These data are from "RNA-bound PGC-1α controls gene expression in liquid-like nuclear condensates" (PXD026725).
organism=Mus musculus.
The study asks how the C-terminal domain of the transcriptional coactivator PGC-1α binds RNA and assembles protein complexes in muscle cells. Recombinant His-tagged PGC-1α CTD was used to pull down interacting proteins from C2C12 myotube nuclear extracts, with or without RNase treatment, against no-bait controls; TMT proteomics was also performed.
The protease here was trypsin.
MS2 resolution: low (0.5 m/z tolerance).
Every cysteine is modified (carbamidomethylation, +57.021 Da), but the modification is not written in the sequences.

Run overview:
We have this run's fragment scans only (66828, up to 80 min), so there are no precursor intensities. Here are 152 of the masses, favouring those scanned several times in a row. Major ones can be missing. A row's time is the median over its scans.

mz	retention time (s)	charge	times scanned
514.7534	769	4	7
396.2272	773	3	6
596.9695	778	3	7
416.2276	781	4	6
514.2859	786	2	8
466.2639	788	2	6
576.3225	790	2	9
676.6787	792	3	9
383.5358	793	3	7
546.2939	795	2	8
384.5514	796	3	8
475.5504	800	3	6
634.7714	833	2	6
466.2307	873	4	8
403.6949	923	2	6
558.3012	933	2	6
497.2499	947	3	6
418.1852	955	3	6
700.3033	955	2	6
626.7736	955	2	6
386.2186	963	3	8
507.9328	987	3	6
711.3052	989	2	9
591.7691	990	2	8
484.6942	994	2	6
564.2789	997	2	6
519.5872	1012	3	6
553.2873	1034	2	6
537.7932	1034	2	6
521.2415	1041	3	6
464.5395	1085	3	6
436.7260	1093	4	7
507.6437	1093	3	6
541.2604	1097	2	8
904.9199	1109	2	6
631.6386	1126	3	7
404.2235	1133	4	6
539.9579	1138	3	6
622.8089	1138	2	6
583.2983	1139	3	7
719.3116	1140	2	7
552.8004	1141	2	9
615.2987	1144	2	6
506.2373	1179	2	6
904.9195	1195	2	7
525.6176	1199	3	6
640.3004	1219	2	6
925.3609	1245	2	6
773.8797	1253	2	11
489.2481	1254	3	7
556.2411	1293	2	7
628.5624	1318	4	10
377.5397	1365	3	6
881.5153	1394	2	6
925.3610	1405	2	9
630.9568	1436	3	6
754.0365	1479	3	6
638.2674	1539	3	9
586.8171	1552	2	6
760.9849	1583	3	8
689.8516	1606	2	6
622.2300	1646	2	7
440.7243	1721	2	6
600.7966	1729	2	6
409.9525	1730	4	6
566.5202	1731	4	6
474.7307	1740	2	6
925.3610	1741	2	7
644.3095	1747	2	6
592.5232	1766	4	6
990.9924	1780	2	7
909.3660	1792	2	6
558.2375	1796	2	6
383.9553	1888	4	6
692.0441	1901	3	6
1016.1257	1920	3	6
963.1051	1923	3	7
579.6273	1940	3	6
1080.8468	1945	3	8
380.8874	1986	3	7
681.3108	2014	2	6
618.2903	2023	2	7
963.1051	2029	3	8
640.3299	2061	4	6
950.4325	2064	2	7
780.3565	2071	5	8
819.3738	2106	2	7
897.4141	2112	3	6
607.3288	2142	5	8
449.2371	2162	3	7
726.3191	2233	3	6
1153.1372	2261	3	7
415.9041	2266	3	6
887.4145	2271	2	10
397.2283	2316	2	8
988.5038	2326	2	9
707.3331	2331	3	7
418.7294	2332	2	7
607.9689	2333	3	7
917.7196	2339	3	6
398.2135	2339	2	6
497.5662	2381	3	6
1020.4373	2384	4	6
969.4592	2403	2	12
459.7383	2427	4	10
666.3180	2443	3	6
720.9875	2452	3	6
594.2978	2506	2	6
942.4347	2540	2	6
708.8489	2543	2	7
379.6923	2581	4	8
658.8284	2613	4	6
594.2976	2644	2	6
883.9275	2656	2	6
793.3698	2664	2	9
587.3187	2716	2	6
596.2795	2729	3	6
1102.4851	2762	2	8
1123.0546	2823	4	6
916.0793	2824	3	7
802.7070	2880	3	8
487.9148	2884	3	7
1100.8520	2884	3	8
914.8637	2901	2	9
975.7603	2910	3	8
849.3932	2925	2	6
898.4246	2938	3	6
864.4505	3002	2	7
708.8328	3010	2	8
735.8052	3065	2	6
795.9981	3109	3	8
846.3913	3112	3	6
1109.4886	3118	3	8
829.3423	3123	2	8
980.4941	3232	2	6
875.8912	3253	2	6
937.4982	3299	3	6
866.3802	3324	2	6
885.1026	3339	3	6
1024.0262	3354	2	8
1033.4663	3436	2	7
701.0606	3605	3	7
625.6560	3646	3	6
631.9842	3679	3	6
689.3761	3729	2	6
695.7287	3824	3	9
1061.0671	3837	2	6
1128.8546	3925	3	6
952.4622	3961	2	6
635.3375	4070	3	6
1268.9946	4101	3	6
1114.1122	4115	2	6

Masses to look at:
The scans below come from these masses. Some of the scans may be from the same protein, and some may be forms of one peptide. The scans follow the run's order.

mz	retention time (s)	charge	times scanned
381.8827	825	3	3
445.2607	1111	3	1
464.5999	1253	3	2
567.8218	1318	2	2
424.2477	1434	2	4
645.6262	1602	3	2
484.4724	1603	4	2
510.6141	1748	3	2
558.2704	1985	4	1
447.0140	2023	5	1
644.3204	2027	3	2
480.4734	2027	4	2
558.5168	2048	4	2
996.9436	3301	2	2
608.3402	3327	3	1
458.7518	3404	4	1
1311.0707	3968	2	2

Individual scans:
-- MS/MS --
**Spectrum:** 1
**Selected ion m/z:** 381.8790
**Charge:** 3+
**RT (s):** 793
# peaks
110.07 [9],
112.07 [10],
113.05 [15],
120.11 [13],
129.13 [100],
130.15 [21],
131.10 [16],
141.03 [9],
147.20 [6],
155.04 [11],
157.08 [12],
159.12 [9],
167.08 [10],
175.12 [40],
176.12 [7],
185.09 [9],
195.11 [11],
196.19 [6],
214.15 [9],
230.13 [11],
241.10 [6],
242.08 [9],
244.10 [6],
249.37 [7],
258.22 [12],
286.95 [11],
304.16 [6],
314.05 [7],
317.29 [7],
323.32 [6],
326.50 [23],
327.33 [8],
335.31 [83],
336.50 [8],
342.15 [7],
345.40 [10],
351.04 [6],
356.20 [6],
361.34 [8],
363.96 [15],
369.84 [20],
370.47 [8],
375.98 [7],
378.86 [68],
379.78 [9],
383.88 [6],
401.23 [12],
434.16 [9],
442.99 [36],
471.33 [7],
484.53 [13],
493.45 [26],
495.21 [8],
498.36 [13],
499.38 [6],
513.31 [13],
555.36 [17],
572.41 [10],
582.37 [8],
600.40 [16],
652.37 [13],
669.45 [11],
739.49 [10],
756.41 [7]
Interpreted peaks:
141.03: b2-H2O
157.08: y1-H2O
159.12: b2
175.12: y1
242.08: b3-H2O
258.22: y4²⁺
286.95: y5²⁺ or b6²⁺
335.31: y6²⁺
363.96: b8²⁺
375.98: precursor-H2O³⁺
378.86: y7²⁺
401.23: y3-NH3
442.99: y8²⁺
493.45: y9²⁺
498.36: y4-NH3
572.41: y5 or b6
669.45: y6
756.41: y7
Likeliest peptide: GTTKSPGPSRR, confident, 99%

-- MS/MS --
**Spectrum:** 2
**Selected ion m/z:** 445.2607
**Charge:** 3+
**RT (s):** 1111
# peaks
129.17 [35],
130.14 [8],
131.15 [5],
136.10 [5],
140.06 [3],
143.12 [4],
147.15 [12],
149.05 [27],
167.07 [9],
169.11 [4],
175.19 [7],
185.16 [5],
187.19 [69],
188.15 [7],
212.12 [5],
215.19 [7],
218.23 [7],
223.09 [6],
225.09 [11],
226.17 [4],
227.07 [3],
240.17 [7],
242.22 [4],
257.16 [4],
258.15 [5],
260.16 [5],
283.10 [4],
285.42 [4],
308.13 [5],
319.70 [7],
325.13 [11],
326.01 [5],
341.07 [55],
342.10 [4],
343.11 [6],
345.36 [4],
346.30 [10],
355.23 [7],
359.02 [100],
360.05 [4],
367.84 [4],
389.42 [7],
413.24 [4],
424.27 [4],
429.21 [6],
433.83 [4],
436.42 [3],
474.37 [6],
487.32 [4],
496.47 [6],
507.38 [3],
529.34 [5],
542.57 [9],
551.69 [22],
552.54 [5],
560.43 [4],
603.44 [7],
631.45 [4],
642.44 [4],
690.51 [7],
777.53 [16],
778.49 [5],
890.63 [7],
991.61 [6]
Interpreted peaks:
129.17: y1-H2O
147.15: y1
187.19: a2
215.19: b2
218.23: y2
225.09: y6-H2O³⁺
346.30: y3
389.42: y7²⁺
474.37: y4
496.47: y9²⁺
551.69: y10-H2O²⁺ or y10-NH3²⁺
560.43: y10²⁺
603.44: y5
690.51: y6
777.53: y7
778.49: y7+i
890.63: y8
991.61: y9
Likeliest peptide: TLQTLSSEKKAK, confident, 99%

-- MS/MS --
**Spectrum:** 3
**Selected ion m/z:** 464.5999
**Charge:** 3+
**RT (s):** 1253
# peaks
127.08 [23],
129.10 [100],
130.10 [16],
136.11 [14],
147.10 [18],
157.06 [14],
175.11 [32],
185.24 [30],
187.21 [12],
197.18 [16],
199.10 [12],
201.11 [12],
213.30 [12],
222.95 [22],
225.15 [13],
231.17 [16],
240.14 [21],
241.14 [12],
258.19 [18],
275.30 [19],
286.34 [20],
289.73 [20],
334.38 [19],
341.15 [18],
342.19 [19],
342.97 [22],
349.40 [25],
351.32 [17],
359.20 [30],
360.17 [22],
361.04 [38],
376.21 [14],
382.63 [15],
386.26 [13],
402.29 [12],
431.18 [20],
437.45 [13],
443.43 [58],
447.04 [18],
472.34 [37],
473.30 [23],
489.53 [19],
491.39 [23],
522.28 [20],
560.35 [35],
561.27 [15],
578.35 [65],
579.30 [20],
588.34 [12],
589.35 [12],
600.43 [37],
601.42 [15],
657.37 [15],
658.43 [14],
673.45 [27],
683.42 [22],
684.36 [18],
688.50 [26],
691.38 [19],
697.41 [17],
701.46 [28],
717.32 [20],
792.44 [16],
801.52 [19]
Interpreted peaks:
129.10: y1-H2O
147.10: y1
258.19: b2
275.30: y2
342.19: b3-NH3 or b6-H2O²⁺
351.32: b6²⁺
359.20: b3
386.26: y3-H2O
472.34: b4
491.39: y4
560.35: y5-H2O
561.27: y5-H2O+i
578.35: y5
579.30: y5+i
600.43: b5
601.42: b5+i
683.42: b6-H2O
691.38: y6
701.46: b6
792.44: y7
Likeliest peptide: TRTLQTLSSEKK, confident, 99%

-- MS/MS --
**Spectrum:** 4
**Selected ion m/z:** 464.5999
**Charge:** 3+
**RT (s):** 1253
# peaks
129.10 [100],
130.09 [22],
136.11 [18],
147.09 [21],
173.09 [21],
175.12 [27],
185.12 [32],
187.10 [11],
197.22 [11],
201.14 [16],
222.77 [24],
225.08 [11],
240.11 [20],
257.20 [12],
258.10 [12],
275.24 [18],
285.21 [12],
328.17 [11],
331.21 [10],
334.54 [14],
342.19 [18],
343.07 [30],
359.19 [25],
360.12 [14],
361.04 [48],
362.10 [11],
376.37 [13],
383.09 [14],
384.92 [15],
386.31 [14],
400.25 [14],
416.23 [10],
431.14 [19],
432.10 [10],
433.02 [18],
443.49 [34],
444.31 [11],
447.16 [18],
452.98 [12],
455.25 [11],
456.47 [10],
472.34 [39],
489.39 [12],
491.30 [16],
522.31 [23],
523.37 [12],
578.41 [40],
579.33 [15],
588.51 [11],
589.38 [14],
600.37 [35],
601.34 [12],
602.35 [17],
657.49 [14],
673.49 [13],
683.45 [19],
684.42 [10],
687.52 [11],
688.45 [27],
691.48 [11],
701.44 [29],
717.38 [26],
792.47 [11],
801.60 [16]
Same precursor as scan 3 and at about the same time. Shared peaks include scan 3's b5, b6, y1, y2, y4, y5, y6 and y7.
Interpreted peaks:
129.10: y1-H2O
147.09: y1
257.20: y2-H2O
258.10: b2
275.24: y2
331.21: a3
342.19: b3-NH3 or b6-H2O²⁺
359.19: b3
386.31: y3-H2O
455.25: b4-NH3
472.34: b4
491.30: y4
578.41: y5
579.33: y5+i
600.37: b5
601.34: b5+i
683.45: b6-H2O
684.42: b6-H2O+i
691.48: y6
701.44: b6
792.47: y7
Likeliest peptide: TRTLQTLSSEKK, confident, 99%

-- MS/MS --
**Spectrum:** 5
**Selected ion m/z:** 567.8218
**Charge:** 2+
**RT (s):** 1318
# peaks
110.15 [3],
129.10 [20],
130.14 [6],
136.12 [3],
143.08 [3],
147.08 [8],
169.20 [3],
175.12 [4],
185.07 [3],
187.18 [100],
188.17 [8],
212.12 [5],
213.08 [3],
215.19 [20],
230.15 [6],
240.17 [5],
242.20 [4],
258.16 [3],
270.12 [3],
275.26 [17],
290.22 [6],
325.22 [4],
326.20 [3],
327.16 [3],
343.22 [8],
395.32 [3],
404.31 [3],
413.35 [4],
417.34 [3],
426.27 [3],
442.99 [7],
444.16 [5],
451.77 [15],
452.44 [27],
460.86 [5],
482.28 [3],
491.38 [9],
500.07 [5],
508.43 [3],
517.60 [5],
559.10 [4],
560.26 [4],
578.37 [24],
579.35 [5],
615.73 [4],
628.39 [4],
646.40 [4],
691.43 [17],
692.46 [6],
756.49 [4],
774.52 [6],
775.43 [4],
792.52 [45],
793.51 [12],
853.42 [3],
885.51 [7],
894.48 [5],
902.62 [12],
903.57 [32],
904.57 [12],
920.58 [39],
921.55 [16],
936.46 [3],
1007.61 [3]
Relative to scan 2, the neutral mass is about 199.13 Da lighter. The peaks in common include that scan's b2 and y1. Shifted by that mass: scan 2's y4 to 275.26 (y2 here), y5 to 404.31 (y3 here), y6 to 491.38 (y4 here), y7 to 578.37 (y5 here), y8 to 691.43 (y6 here).
Interpreted peaks:
129.10: y1-H2O
147.08: y1
187.18: a2
215.19: b2
258.16: y2-NH3
275.26: y2
325.22: b3-H2O
343.22: b3
404.31: y3
426.27: b4-H2O
451.77: y8-H2O²⁺
460.86: y8²⁺
491.38: y4
560.26: y5-H2O
578.37: y5
579.35: y5+i
691.43: y6
692.46: y6+i
774.52: y7-H2O
792.52: y7
793.51: y7+i
902.62: y8-H2O
903.57: y8-NH3
904.57: y8-NH3+i
920.58: y8
921.55: y8+i
Likeliest peptide: TLQTLSSEKK, confident, 99%

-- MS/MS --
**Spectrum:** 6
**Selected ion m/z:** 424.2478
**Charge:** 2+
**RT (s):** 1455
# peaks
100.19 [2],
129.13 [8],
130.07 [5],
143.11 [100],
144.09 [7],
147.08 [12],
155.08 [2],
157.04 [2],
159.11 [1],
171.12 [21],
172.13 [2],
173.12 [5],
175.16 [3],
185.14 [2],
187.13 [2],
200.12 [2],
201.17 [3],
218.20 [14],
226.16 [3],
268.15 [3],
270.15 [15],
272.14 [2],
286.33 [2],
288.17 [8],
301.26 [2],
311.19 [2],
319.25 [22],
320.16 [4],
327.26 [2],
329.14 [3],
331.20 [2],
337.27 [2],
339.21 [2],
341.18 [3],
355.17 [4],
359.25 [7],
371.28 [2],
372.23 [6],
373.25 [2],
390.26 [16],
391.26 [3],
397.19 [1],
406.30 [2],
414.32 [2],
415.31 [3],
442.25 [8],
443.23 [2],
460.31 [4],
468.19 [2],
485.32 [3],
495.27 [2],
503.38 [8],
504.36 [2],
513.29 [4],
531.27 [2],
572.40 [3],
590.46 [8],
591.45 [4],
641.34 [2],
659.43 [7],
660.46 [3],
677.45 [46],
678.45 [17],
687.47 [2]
Interpreted peaks:
129.13: y1-H2O
143.11: a2
147.08: y1
171.12: b2
201.17: y2-NH3
218.20: y2
319.25: y3
339.21: y7²⁺
372.23: y4-H2O
390.26: y4
391.26: y4+i
415.31: precursor-H2O²⁺
485.32: y5-H2O
503.38: y5
504.36: y5+i
572.40: y6-H2O
590.46: y6
591.45: y6+i
659.43: y7-H2O
677.45: y7
678.45: y7+i
Likeliest peptide: AVSSLATAK, confident, 99%

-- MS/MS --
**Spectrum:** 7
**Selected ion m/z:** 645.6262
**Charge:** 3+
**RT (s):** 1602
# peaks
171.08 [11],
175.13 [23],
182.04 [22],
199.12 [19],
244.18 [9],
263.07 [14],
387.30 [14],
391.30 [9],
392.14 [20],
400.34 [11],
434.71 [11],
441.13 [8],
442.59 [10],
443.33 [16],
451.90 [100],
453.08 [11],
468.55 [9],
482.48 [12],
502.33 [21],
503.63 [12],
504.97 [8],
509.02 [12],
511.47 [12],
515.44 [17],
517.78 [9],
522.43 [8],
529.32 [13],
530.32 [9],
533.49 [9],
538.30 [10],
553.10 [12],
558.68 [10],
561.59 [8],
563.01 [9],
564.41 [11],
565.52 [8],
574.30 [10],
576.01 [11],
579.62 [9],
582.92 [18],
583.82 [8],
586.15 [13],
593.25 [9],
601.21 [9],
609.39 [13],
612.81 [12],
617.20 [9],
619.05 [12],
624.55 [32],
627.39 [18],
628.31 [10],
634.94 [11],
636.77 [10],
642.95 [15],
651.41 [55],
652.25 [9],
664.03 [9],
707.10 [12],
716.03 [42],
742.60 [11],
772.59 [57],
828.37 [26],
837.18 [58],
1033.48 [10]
Interpreted peaks:
175.13: y1
263.07: b2
392.14: b3
451.90: y7²⁺
502.33: y4
582.92: y9²⁺
617.20: y5
651.41: y10²⁺
716.03: y11²⁺
772.59: y12²⁺
837.18: y13²⁺
1033.48: b8
Likeliest peptide: DM(+15.99)ELEHFDERDKAQR, confident, 99%

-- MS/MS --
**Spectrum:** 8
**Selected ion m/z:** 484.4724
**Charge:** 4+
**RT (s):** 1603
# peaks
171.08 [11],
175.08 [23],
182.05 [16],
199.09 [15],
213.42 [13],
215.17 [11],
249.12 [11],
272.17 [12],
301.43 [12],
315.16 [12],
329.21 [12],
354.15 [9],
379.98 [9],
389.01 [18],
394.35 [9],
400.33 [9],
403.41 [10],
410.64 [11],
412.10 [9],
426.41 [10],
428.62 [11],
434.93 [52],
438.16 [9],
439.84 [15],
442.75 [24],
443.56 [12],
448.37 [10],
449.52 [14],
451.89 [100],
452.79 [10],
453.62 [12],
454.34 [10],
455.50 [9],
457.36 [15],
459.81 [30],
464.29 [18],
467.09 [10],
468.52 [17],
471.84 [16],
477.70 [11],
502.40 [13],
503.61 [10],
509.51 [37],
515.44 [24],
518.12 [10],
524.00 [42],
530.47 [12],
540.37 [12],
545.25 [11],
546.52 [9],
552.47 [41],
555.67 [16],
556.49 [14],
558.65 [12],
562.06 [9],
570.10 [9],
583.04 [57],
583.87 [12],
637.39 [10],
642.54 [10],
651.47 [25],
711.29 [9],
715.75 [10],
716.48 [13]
The same neutral mass as scan 7, at another charge and at about the same time. Shared peaks include that scan's y1, y4, y7²⁺ and y9²⁺.
Interpreted peaks:
175.08: y1
434.93: y10³⁺
451.89: y7²⁺
459.81: b7²⁺
502.40: y4
509.51: y8²⁺
583.04: y9²⁺
Likeliest peptide: DM(+15.99)ELEHFDERDKAQR, confident, 99%

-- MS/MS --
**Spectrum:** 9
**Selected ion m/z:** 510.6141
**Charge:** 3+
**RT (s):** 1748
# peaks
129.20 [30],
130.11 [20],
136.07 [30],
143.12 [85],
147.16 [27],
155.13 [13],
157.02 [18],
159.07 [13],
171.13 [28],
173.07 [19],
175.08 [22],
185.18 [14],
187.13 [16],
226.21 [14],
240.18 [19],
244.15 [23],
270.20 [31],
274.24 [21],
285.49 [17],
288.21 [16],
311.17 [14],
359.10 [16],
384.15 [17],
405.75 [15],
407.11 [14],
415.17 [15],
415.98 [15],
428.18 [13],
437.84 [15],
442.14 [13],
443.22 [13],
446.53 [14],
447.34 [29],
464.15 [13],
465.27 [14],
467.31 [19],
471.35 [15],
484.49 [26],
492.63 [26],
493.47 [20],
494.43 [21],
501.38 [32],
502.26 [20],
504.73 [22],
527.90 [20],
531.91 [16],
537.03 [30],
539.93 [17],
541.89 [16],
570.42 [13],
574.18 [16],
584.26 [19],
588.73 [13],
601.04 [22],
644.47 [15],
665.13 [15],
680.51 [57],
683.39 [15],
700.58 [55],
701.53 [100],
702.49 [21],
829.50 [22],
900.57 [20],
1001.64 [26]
Compared with scan 6, this peptide measures about 682.34 Da heavier. Shared peaks include that scan's b2. Moved by the same mass, divided by the ion's charge: that scan's y2 to 900.57 (y9 here), y3 to 1001.64 (y10 here), y7²⁺ to 680.51 (y14²⁺ here).
Interpreted peaks:
143.12: a2
171.13: b2
175.08: y1
240.18: b3-H2O
274.24: y2
415.17: y8²⁺ or b9²⁺
501.38: y10²⁺
504.73: precursor-H2O³⁺
537.03: y11²⁺
644.47: y6
680.51: y14²⁺
683.39: y7-H2O or b8-H2O
701.53: y7 or b8
829.50: y8 or b9
900.57: y9
1001.64: y10
Likeliest peptide: AVSSLATAKGGPSEVR, confident, 99%

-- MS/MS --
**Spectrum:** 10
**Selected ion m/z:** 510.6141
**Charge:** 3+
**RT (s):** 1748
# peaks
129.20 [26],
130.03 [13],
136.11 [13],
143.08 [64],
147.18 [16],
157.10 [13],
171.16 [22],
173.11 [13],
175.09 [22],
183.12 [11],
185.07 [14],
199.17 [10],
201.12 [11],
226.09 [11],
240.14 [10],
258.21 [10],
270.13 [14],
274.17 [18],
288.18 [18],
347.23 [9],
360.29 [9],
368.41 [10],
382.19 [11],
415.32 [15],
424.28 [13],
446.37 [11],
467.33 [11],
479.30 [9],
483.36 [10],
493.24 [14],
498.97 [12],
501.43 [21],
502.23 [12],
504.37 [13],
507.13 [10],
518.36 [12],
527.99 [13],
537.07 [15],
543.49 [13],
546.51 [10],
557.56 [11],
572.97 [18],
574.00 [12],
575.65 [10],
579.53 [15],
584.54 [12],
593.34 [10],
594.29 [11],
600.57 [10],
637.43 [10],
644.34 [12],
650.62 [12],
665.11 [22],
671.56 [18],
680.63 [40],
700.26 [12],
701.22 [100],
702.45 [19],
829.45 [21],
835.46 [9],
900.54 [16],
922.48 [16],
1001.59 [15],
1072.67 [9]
The same precursor as scan 9 and at about the same time. The peaks in common include scan 9's y1, y2, y6, y9, y10, y10²⁺, y11²⁺ and y14²⁺.
Interpreted peaks:
143.08: a2
157.10: y1-H2O
171.16: b2
175.09: y1
240.14: b3-H2O
258.21: b3
274.17: y2
415.32: y8²⁺ or b9²⁺
501.43: y10²⁺
537.07: y11²⁺
593.34: y12²⁺
644.34: y6
680.63: y14²⁺
701.22: y7 or b8
829.45: y8 or b9
900.54: y9
1001.59: y10
1072.67: y11
Likeliest peptide: AVSSLATAKGGPSEVR, confident, 99%

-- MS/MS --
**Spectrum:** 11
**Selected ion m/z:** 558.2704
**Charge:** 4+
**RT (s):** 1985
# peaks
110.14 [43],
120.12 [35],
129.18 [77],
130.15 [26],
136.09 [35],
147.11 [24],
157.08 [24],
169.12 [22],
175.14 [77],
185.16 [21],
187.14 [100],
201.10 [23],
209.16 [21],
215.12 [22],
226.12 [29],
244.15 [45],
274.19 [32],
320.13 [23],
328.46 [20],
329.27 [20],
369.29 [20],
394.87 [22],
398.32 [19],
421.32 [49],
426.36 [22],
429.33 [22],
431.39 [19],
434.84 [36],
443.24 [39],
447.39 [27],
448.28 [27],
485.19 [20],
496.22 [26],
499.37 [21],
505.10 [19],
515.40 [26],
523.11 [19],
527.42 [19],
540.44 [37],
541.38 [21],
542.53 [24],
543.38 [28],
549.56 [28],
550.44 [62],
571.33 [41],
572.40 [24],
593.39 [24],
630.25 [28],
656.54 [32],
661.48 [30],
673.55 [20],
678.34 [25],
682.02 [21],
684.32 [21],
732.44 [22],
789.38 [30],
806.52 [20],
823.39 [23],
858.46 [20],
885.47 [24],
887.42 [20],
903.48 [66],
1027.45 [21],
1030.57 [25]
Interpreted peaks:
110.14: Imm-H
120.12: Imm-F
136.09: Imm-Y
157.08: y1-H2O
175.14: y1
320.13: y2-H2O
434.84: b9²⁺
485.19: y3
496.22: b5-H2O
571.33: b6
593.39: b12-H2O²⁺
682.02: y11²⁺
684.32: b7
732.44: y5
1027.45: y8
Likeliest peptide: GSRVNGLPSPTHSAHCSFYR, confident, 99%

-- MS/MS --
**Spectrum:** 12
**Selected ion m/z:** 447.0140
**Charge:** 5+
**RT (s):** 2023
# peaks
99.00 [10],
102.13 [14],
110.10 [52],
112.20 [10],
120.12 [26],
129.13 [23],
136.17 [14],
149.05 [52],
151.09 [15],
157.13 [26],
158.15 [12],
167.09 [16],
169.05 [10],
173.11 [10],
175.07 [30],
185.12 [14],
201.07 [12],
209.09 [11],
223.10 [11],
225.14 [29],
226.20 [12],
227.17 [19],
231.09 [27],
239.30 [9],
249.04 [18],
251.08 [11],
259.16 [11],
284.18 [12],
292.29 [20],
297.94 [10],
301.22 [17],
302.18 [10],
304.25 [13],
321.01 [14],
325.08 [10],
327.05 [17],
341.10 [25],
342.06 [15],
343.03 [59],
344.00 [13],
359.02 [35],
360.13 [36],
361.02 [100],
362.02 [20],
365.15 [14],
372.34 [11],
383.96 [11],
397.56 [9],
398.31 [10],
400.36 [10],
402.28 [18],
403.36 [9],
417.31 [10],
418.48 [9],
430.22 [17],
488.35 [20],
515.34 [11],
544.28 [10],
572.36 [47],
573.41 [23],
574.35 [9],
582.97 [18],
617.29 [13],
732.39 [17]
Interpreted peaks:
110.10: Imm-H
120.12: Imm-F
136.17: Imm-Y
175.07: y1
301.22: b3
400.36: b4
515.34: b5
572.36: y4 or b6
732.39: y5
Likeliest peptide: GSRVN(+0.98)GLPSPTHSAHCSFYR, unlikely, 35%

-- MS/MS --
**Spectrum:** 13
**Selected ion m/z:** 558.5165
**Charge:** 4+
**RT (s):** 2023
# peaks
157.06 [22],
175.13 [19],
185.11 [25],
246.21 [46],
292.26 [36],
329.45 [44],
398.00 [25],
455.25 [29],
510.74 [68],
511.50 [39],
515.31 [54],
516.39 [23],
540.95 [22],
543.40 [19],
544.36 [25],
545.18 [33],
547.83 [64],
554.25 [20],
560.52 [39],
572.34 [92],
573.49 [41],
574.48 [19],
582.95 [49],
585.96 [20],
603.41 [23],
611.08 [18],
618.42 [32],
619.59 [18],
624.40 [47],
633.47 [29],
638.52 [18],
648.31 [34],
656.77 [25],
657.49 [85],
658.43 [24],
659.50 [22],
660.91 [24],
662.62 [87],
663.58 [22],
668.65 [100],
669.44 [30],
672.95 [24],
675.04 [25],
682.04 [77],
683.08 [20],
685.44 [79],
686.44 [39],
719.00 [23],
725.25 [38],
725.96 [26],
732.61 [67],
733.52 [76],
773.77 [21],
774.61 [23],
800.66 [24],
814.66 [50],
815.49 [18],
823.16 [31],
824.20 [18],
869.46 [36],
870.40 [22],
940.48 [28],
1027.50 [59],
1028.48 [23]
Interpreted peaks:
175.13: y1
455.25: y11³⁺ or b14³⁺
515.31: b5
516.39: b5+i
544.36: a6
572.34: y4 or b6
582.95: y9²⁺ or b17³⁺
633.47: y10²⁺
672.95: b14-H2O²⁺ or y11-H2O²⁺
682.04: y11²⁺ or b14²⁺
685.44: b7
686.44: b7+i
725.25: y12²⁺
773.77: y13²⁺
869.46: y6 or b9
940.48: y7
1027.50: y8
1028.48: y8+i
Likeliest peptide: GSRVN(+0.98)GLPSPTHSAHCSFYR, probable, 95%

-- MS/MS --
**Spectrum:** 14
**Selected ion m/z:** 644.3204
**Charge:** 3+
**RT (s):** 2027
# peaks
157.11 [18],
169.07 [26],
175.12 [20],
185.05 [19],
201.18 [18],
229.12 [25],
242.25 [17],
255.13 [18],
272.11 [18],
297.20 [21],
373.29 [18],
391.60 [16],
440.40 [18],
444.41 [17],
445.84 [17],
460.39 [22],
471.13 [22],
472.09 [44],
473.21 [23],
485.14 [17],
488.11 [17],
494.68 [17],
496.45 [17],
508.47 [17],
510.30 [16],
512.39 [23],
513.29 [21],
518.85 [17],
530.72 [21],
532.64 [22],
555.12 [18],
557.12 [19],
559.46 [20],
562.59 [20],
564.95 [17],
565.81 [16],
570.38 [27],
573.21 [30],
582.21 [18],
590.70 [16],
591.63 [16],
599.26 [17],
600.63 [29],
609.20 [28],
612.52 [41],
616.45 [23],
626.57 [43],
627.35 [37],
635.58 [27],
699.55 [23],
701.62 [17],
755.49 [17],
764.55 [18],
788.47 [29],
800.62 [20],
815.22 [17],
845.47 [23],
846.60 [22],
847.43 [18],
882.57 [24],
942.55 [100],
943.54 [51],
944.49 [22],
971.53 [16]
Interpreted peaks:
157.11: a2 or y1-H2O
175.12: y1
185.05: b2
272.11: y2
373.29: y3
460.39: y4
472.09: y9²⁺
573.21: y5
788.47: y7
845.47: y8
942.55: y9
943.54: y9+i
971.53: b11-H2O
Likeliest peptide: SPASTSSVNGTPGSQLSTPR, confident, 99%

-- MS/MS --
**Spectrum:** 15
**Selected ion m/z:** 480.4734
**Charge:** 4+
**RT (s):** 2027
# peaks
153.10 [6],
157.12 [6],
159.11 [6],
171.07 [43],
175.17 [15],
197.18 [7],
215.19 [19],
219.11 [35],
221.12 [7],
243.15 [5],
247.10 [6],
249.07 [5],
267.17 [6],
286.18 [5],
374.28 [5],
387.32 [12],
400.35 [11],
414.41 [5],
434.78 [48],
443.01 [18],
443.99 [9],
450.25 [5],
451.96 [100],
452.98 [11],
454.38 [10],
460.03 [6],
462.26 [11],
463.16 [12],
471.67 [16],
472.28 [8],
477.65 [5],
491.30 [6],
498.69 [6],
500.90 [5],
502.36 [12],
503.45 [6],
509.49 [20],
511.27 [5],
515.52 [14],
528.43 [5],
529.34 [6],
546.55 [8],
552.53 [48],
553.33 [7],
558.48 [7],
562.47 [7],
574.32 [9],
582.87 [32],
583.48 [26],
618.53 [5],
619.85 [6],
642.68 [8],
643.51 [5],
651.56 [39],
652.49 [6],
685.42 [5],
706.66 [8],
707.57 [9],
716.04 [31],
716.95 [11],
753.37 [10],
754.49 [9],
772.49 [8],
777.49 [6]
Relative to scan 7, the neutral mass is about 15.99 Da lighter. Shared peaks include scan 7's y1, y4, y9²⁺, y10²⁺, y11²⁺ and y12²⁺. Shifted by that mass: that scan's b2 to 247.10.
Interpreted peaks:
157.12: y1-H2O
175.17: y1
219.11: a2
247.10: b2
286.18: y2-NH3
374.28: y3
387.32: y6²⁺
434.78: y10³⁺
451.96: y7²⁺ or b7²⁺
502.36: y4
509.49: y8²⁺ or b8²⁺
515.52: y12³⁺
582.87: y9²⁺
651.56: y10²⁺
716.04: y11²⁺
772.49: y12²⁺
Likeliest peptide: DMELEHFDERDKAQR, confident, 99%

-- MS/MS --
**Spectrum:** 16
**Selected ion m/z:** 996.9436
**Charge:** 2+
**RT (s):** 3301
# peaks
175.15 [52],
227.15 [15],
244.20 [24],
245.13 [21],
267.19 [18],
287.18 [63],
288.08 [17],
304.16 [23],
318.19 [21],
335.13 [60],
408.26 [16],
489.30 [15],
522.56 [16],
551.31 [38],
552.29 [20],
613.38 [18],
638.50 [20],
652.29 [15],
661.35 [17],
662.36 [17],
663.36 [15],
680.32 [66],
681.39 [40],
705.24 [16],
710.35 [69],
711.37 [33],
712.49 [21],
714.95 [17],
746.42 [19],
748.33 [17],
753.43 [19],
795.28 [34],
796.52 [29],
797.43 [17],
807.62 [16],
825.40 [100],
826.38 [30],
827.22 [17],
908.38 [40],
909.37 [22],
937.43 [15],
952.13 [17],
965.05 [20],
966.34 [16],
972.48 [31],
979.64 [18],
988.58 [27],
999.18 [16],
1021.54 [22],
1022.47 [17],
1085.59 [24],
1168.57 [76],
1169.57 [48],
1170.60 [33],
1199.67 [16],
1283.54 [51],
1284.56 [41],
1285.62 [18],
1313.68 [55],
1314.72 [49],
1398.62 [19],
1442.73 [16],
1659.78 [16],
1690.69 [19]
Interpreted peaks:
175.15: y1
287.18: b2-NH3
304.16: b2
318.19: y2-NH3
335.13: y2
551.31: y4
680.32: y5
710.35: b5
711.37: b5+i
795.28: y6
825.40: b6
826.38: b6+i
908.38: y7
909.37: y7+i
972.48: b7
1021.54: y8
1022.47: y8+i
1085.59: b8
1168.57: y9
1169.57: y9+i
1283.54: y10
1284.56: y10+i
1313.68: b10
1314.72: b10+i
1398.62: y11
1442.73: b11
Likeliest peptide: FRYQDDFLLDESECR, confident, 99%

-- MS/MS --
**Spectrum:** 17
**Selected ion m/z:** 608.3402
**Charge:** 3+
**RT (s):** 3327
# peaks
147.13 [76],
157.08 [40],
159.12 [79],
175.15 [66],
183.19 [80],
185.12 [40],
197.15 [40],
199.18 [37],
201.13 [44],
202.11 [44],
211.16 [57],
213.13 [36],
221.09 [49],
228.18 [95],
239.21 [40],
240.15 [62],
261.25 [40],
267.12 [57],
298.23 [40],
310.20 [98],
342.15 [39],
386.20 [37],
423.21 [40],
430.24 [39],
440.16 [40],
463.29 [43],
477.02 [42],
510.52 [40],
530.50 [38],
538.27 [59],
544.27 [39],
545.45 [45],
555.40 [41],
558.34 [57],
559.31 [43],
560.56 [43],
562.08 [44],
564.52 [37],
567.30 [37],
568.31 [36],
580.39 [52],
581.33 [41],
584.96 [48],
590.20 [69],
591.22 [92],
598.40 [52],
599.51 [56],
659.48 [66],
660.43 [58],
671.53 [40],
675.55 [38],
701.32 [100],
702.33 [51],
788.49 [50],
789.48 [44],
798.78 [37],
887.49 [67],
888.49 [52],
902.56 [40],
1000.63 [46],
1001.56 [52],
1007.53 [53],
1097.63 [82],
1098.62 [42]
Interpreted peaks:
147.13: y1
159.12: Imm-W
228.18: b3
310.20: y2
423.21: y3
538.27: y4
562.08: b10²⁺
598.40: b6
701.32: y5
702.33: y5+i
798.78: y12²⁺
887.49: y6
1000.63: y7
1097.63: y8
1098.62: y8+i
Likeliest peptide: AGVLKEKPLWYDIYK, confident, 98%

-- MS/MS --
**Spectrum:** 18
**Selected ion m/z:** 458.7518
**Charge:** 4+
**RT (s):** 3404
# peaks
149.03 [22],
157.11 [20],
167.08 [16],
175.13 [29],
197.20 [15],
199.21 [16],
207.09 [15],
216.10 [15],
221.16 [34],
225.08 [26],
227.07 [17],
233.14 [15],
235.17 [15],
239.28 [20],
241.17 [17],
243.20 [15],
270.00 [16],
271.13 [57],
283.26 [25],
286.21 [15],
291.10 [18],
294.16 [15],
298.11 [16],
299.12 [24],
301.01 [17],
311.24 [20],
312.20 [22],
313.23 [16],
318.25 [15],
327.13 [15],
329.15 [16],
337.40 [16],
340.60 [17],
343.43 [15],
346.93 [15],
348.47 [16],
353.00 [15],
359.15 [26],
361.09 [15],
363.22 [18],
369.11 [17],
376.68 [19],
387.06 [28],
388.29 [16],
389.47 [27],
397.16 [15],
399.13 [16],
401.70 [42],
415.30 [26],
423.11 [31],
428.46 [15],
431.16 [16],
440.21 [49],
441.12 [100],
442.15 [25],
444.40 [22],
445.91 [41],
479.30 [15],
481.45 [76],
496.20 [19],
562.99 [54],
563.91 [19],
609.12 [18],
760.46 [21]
Interpreted peaks:
175.13: y1
311.24: b2
445.91: y7²⁺
481.45: y8²⁺
496.20: b4
562.99: y9²⁺
Likeliest peptide: YFKGIVYAISPDRFR, confident, 99%

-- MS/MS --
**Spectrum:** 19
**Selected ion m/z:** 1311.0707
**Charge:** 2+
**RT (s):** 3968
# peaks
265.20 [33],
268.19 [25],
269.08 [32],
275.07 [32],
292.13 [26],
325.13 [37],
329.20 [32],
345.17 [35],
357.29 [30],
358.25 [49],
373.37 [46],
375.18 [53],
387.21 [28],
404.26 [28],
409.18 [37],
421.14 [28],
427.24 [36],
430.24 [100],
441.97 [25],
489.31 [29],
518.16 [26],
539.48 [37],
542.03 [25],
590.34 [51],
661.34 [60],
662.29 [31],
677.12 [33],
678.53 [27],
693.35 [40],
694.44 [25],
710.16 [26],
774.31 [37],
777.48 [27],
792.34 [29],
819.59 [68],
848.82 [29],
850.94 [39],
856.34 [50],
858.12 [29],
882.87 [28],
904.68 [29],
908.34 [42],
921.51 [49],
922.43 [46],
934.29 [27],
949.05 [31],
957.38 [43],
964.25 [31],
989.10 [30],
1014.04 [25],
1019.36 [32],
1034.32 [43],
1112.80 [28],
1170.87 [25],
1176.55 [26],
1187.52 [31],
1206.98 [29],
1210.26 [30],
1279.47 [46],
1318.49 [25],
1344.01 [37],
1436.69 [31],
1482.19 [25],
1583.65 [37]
Interpreted peaks:
357.29: b3-H2O
358.25: b3-NH3
373.37: y3
375.18: b3
430.24: y4
518.16: b4-NH3
590.34: y5
661.34: y6
662.29: y6+i
774.31: y7
792.34: y14²⁺
921.51: y8
1034.32: y9
1436.69: y13
1583.65: y14
Likeliest peptide: QVM(+15.99)CLQDFFGDDDIFIACGPEK, probable, 90%

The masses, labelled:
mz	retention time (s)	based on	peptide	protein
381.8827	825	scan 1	GTTKSPGPSRR	Dclk1
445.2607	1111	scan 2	TLQTLSSEKKAK	Dclk1
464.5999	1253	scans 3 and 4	TRTLQTLSSEKK	Dclk1
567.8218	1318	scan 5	TLQTLSSEKK	Dclk1
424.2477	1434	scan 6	AVSSLATAK	Dclk1
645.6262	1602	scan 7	DM(+15.99)ELEHFDERDKAQR	Dclk1
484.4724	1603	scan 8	DM(+15.99)ELEHFDERDKAQR	Dclk1
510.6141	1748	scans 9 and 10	AVSSLATAKGGPSEVR	Dclk1
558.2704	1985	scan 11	GSRVNGLPSPTHSAHCSFYR	Dclk1
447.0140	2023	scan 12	GSRVN(+0.98)GLPSPTHSAHCSFYR (only a guess)	Dclk1, if the peptide is right
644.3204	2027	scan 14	SPASTSSVNGTPGSQLSTPR	Dclk1
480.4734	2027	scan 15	DMELEHFDERDKAQR	Dclk1
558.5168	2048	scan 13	GSRVN(+0.98)GLPSPTHSAHCSFYR	Dclk1
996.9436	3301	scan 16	FRYQDDFLLDESECR	Dclk1
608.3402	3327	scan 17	AGVLKEKPLWYDIYK	Mrps23
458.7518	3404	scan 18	YFKGIVYAISPDRFR	Dclk1
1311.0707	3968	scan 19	QVM(+15.99)CLQDFFGDDDIFIACGPEK	Dclk1

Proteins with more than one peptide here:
- Scans 1, 2, 3, 4, 5, 6, 7, 8, 9, 10, 11, 13, 14, 15, 16, 18 and 19: 12 peptides of Serine/threonine-protein kinase DCLK1 (Dclk1, Q9JLM8). These scans cover residues 6-20, 24-57, 68-82, 162-177, 241-277, 294-304 and 307-326 of its 756 residues. Scan 12 may belong here too.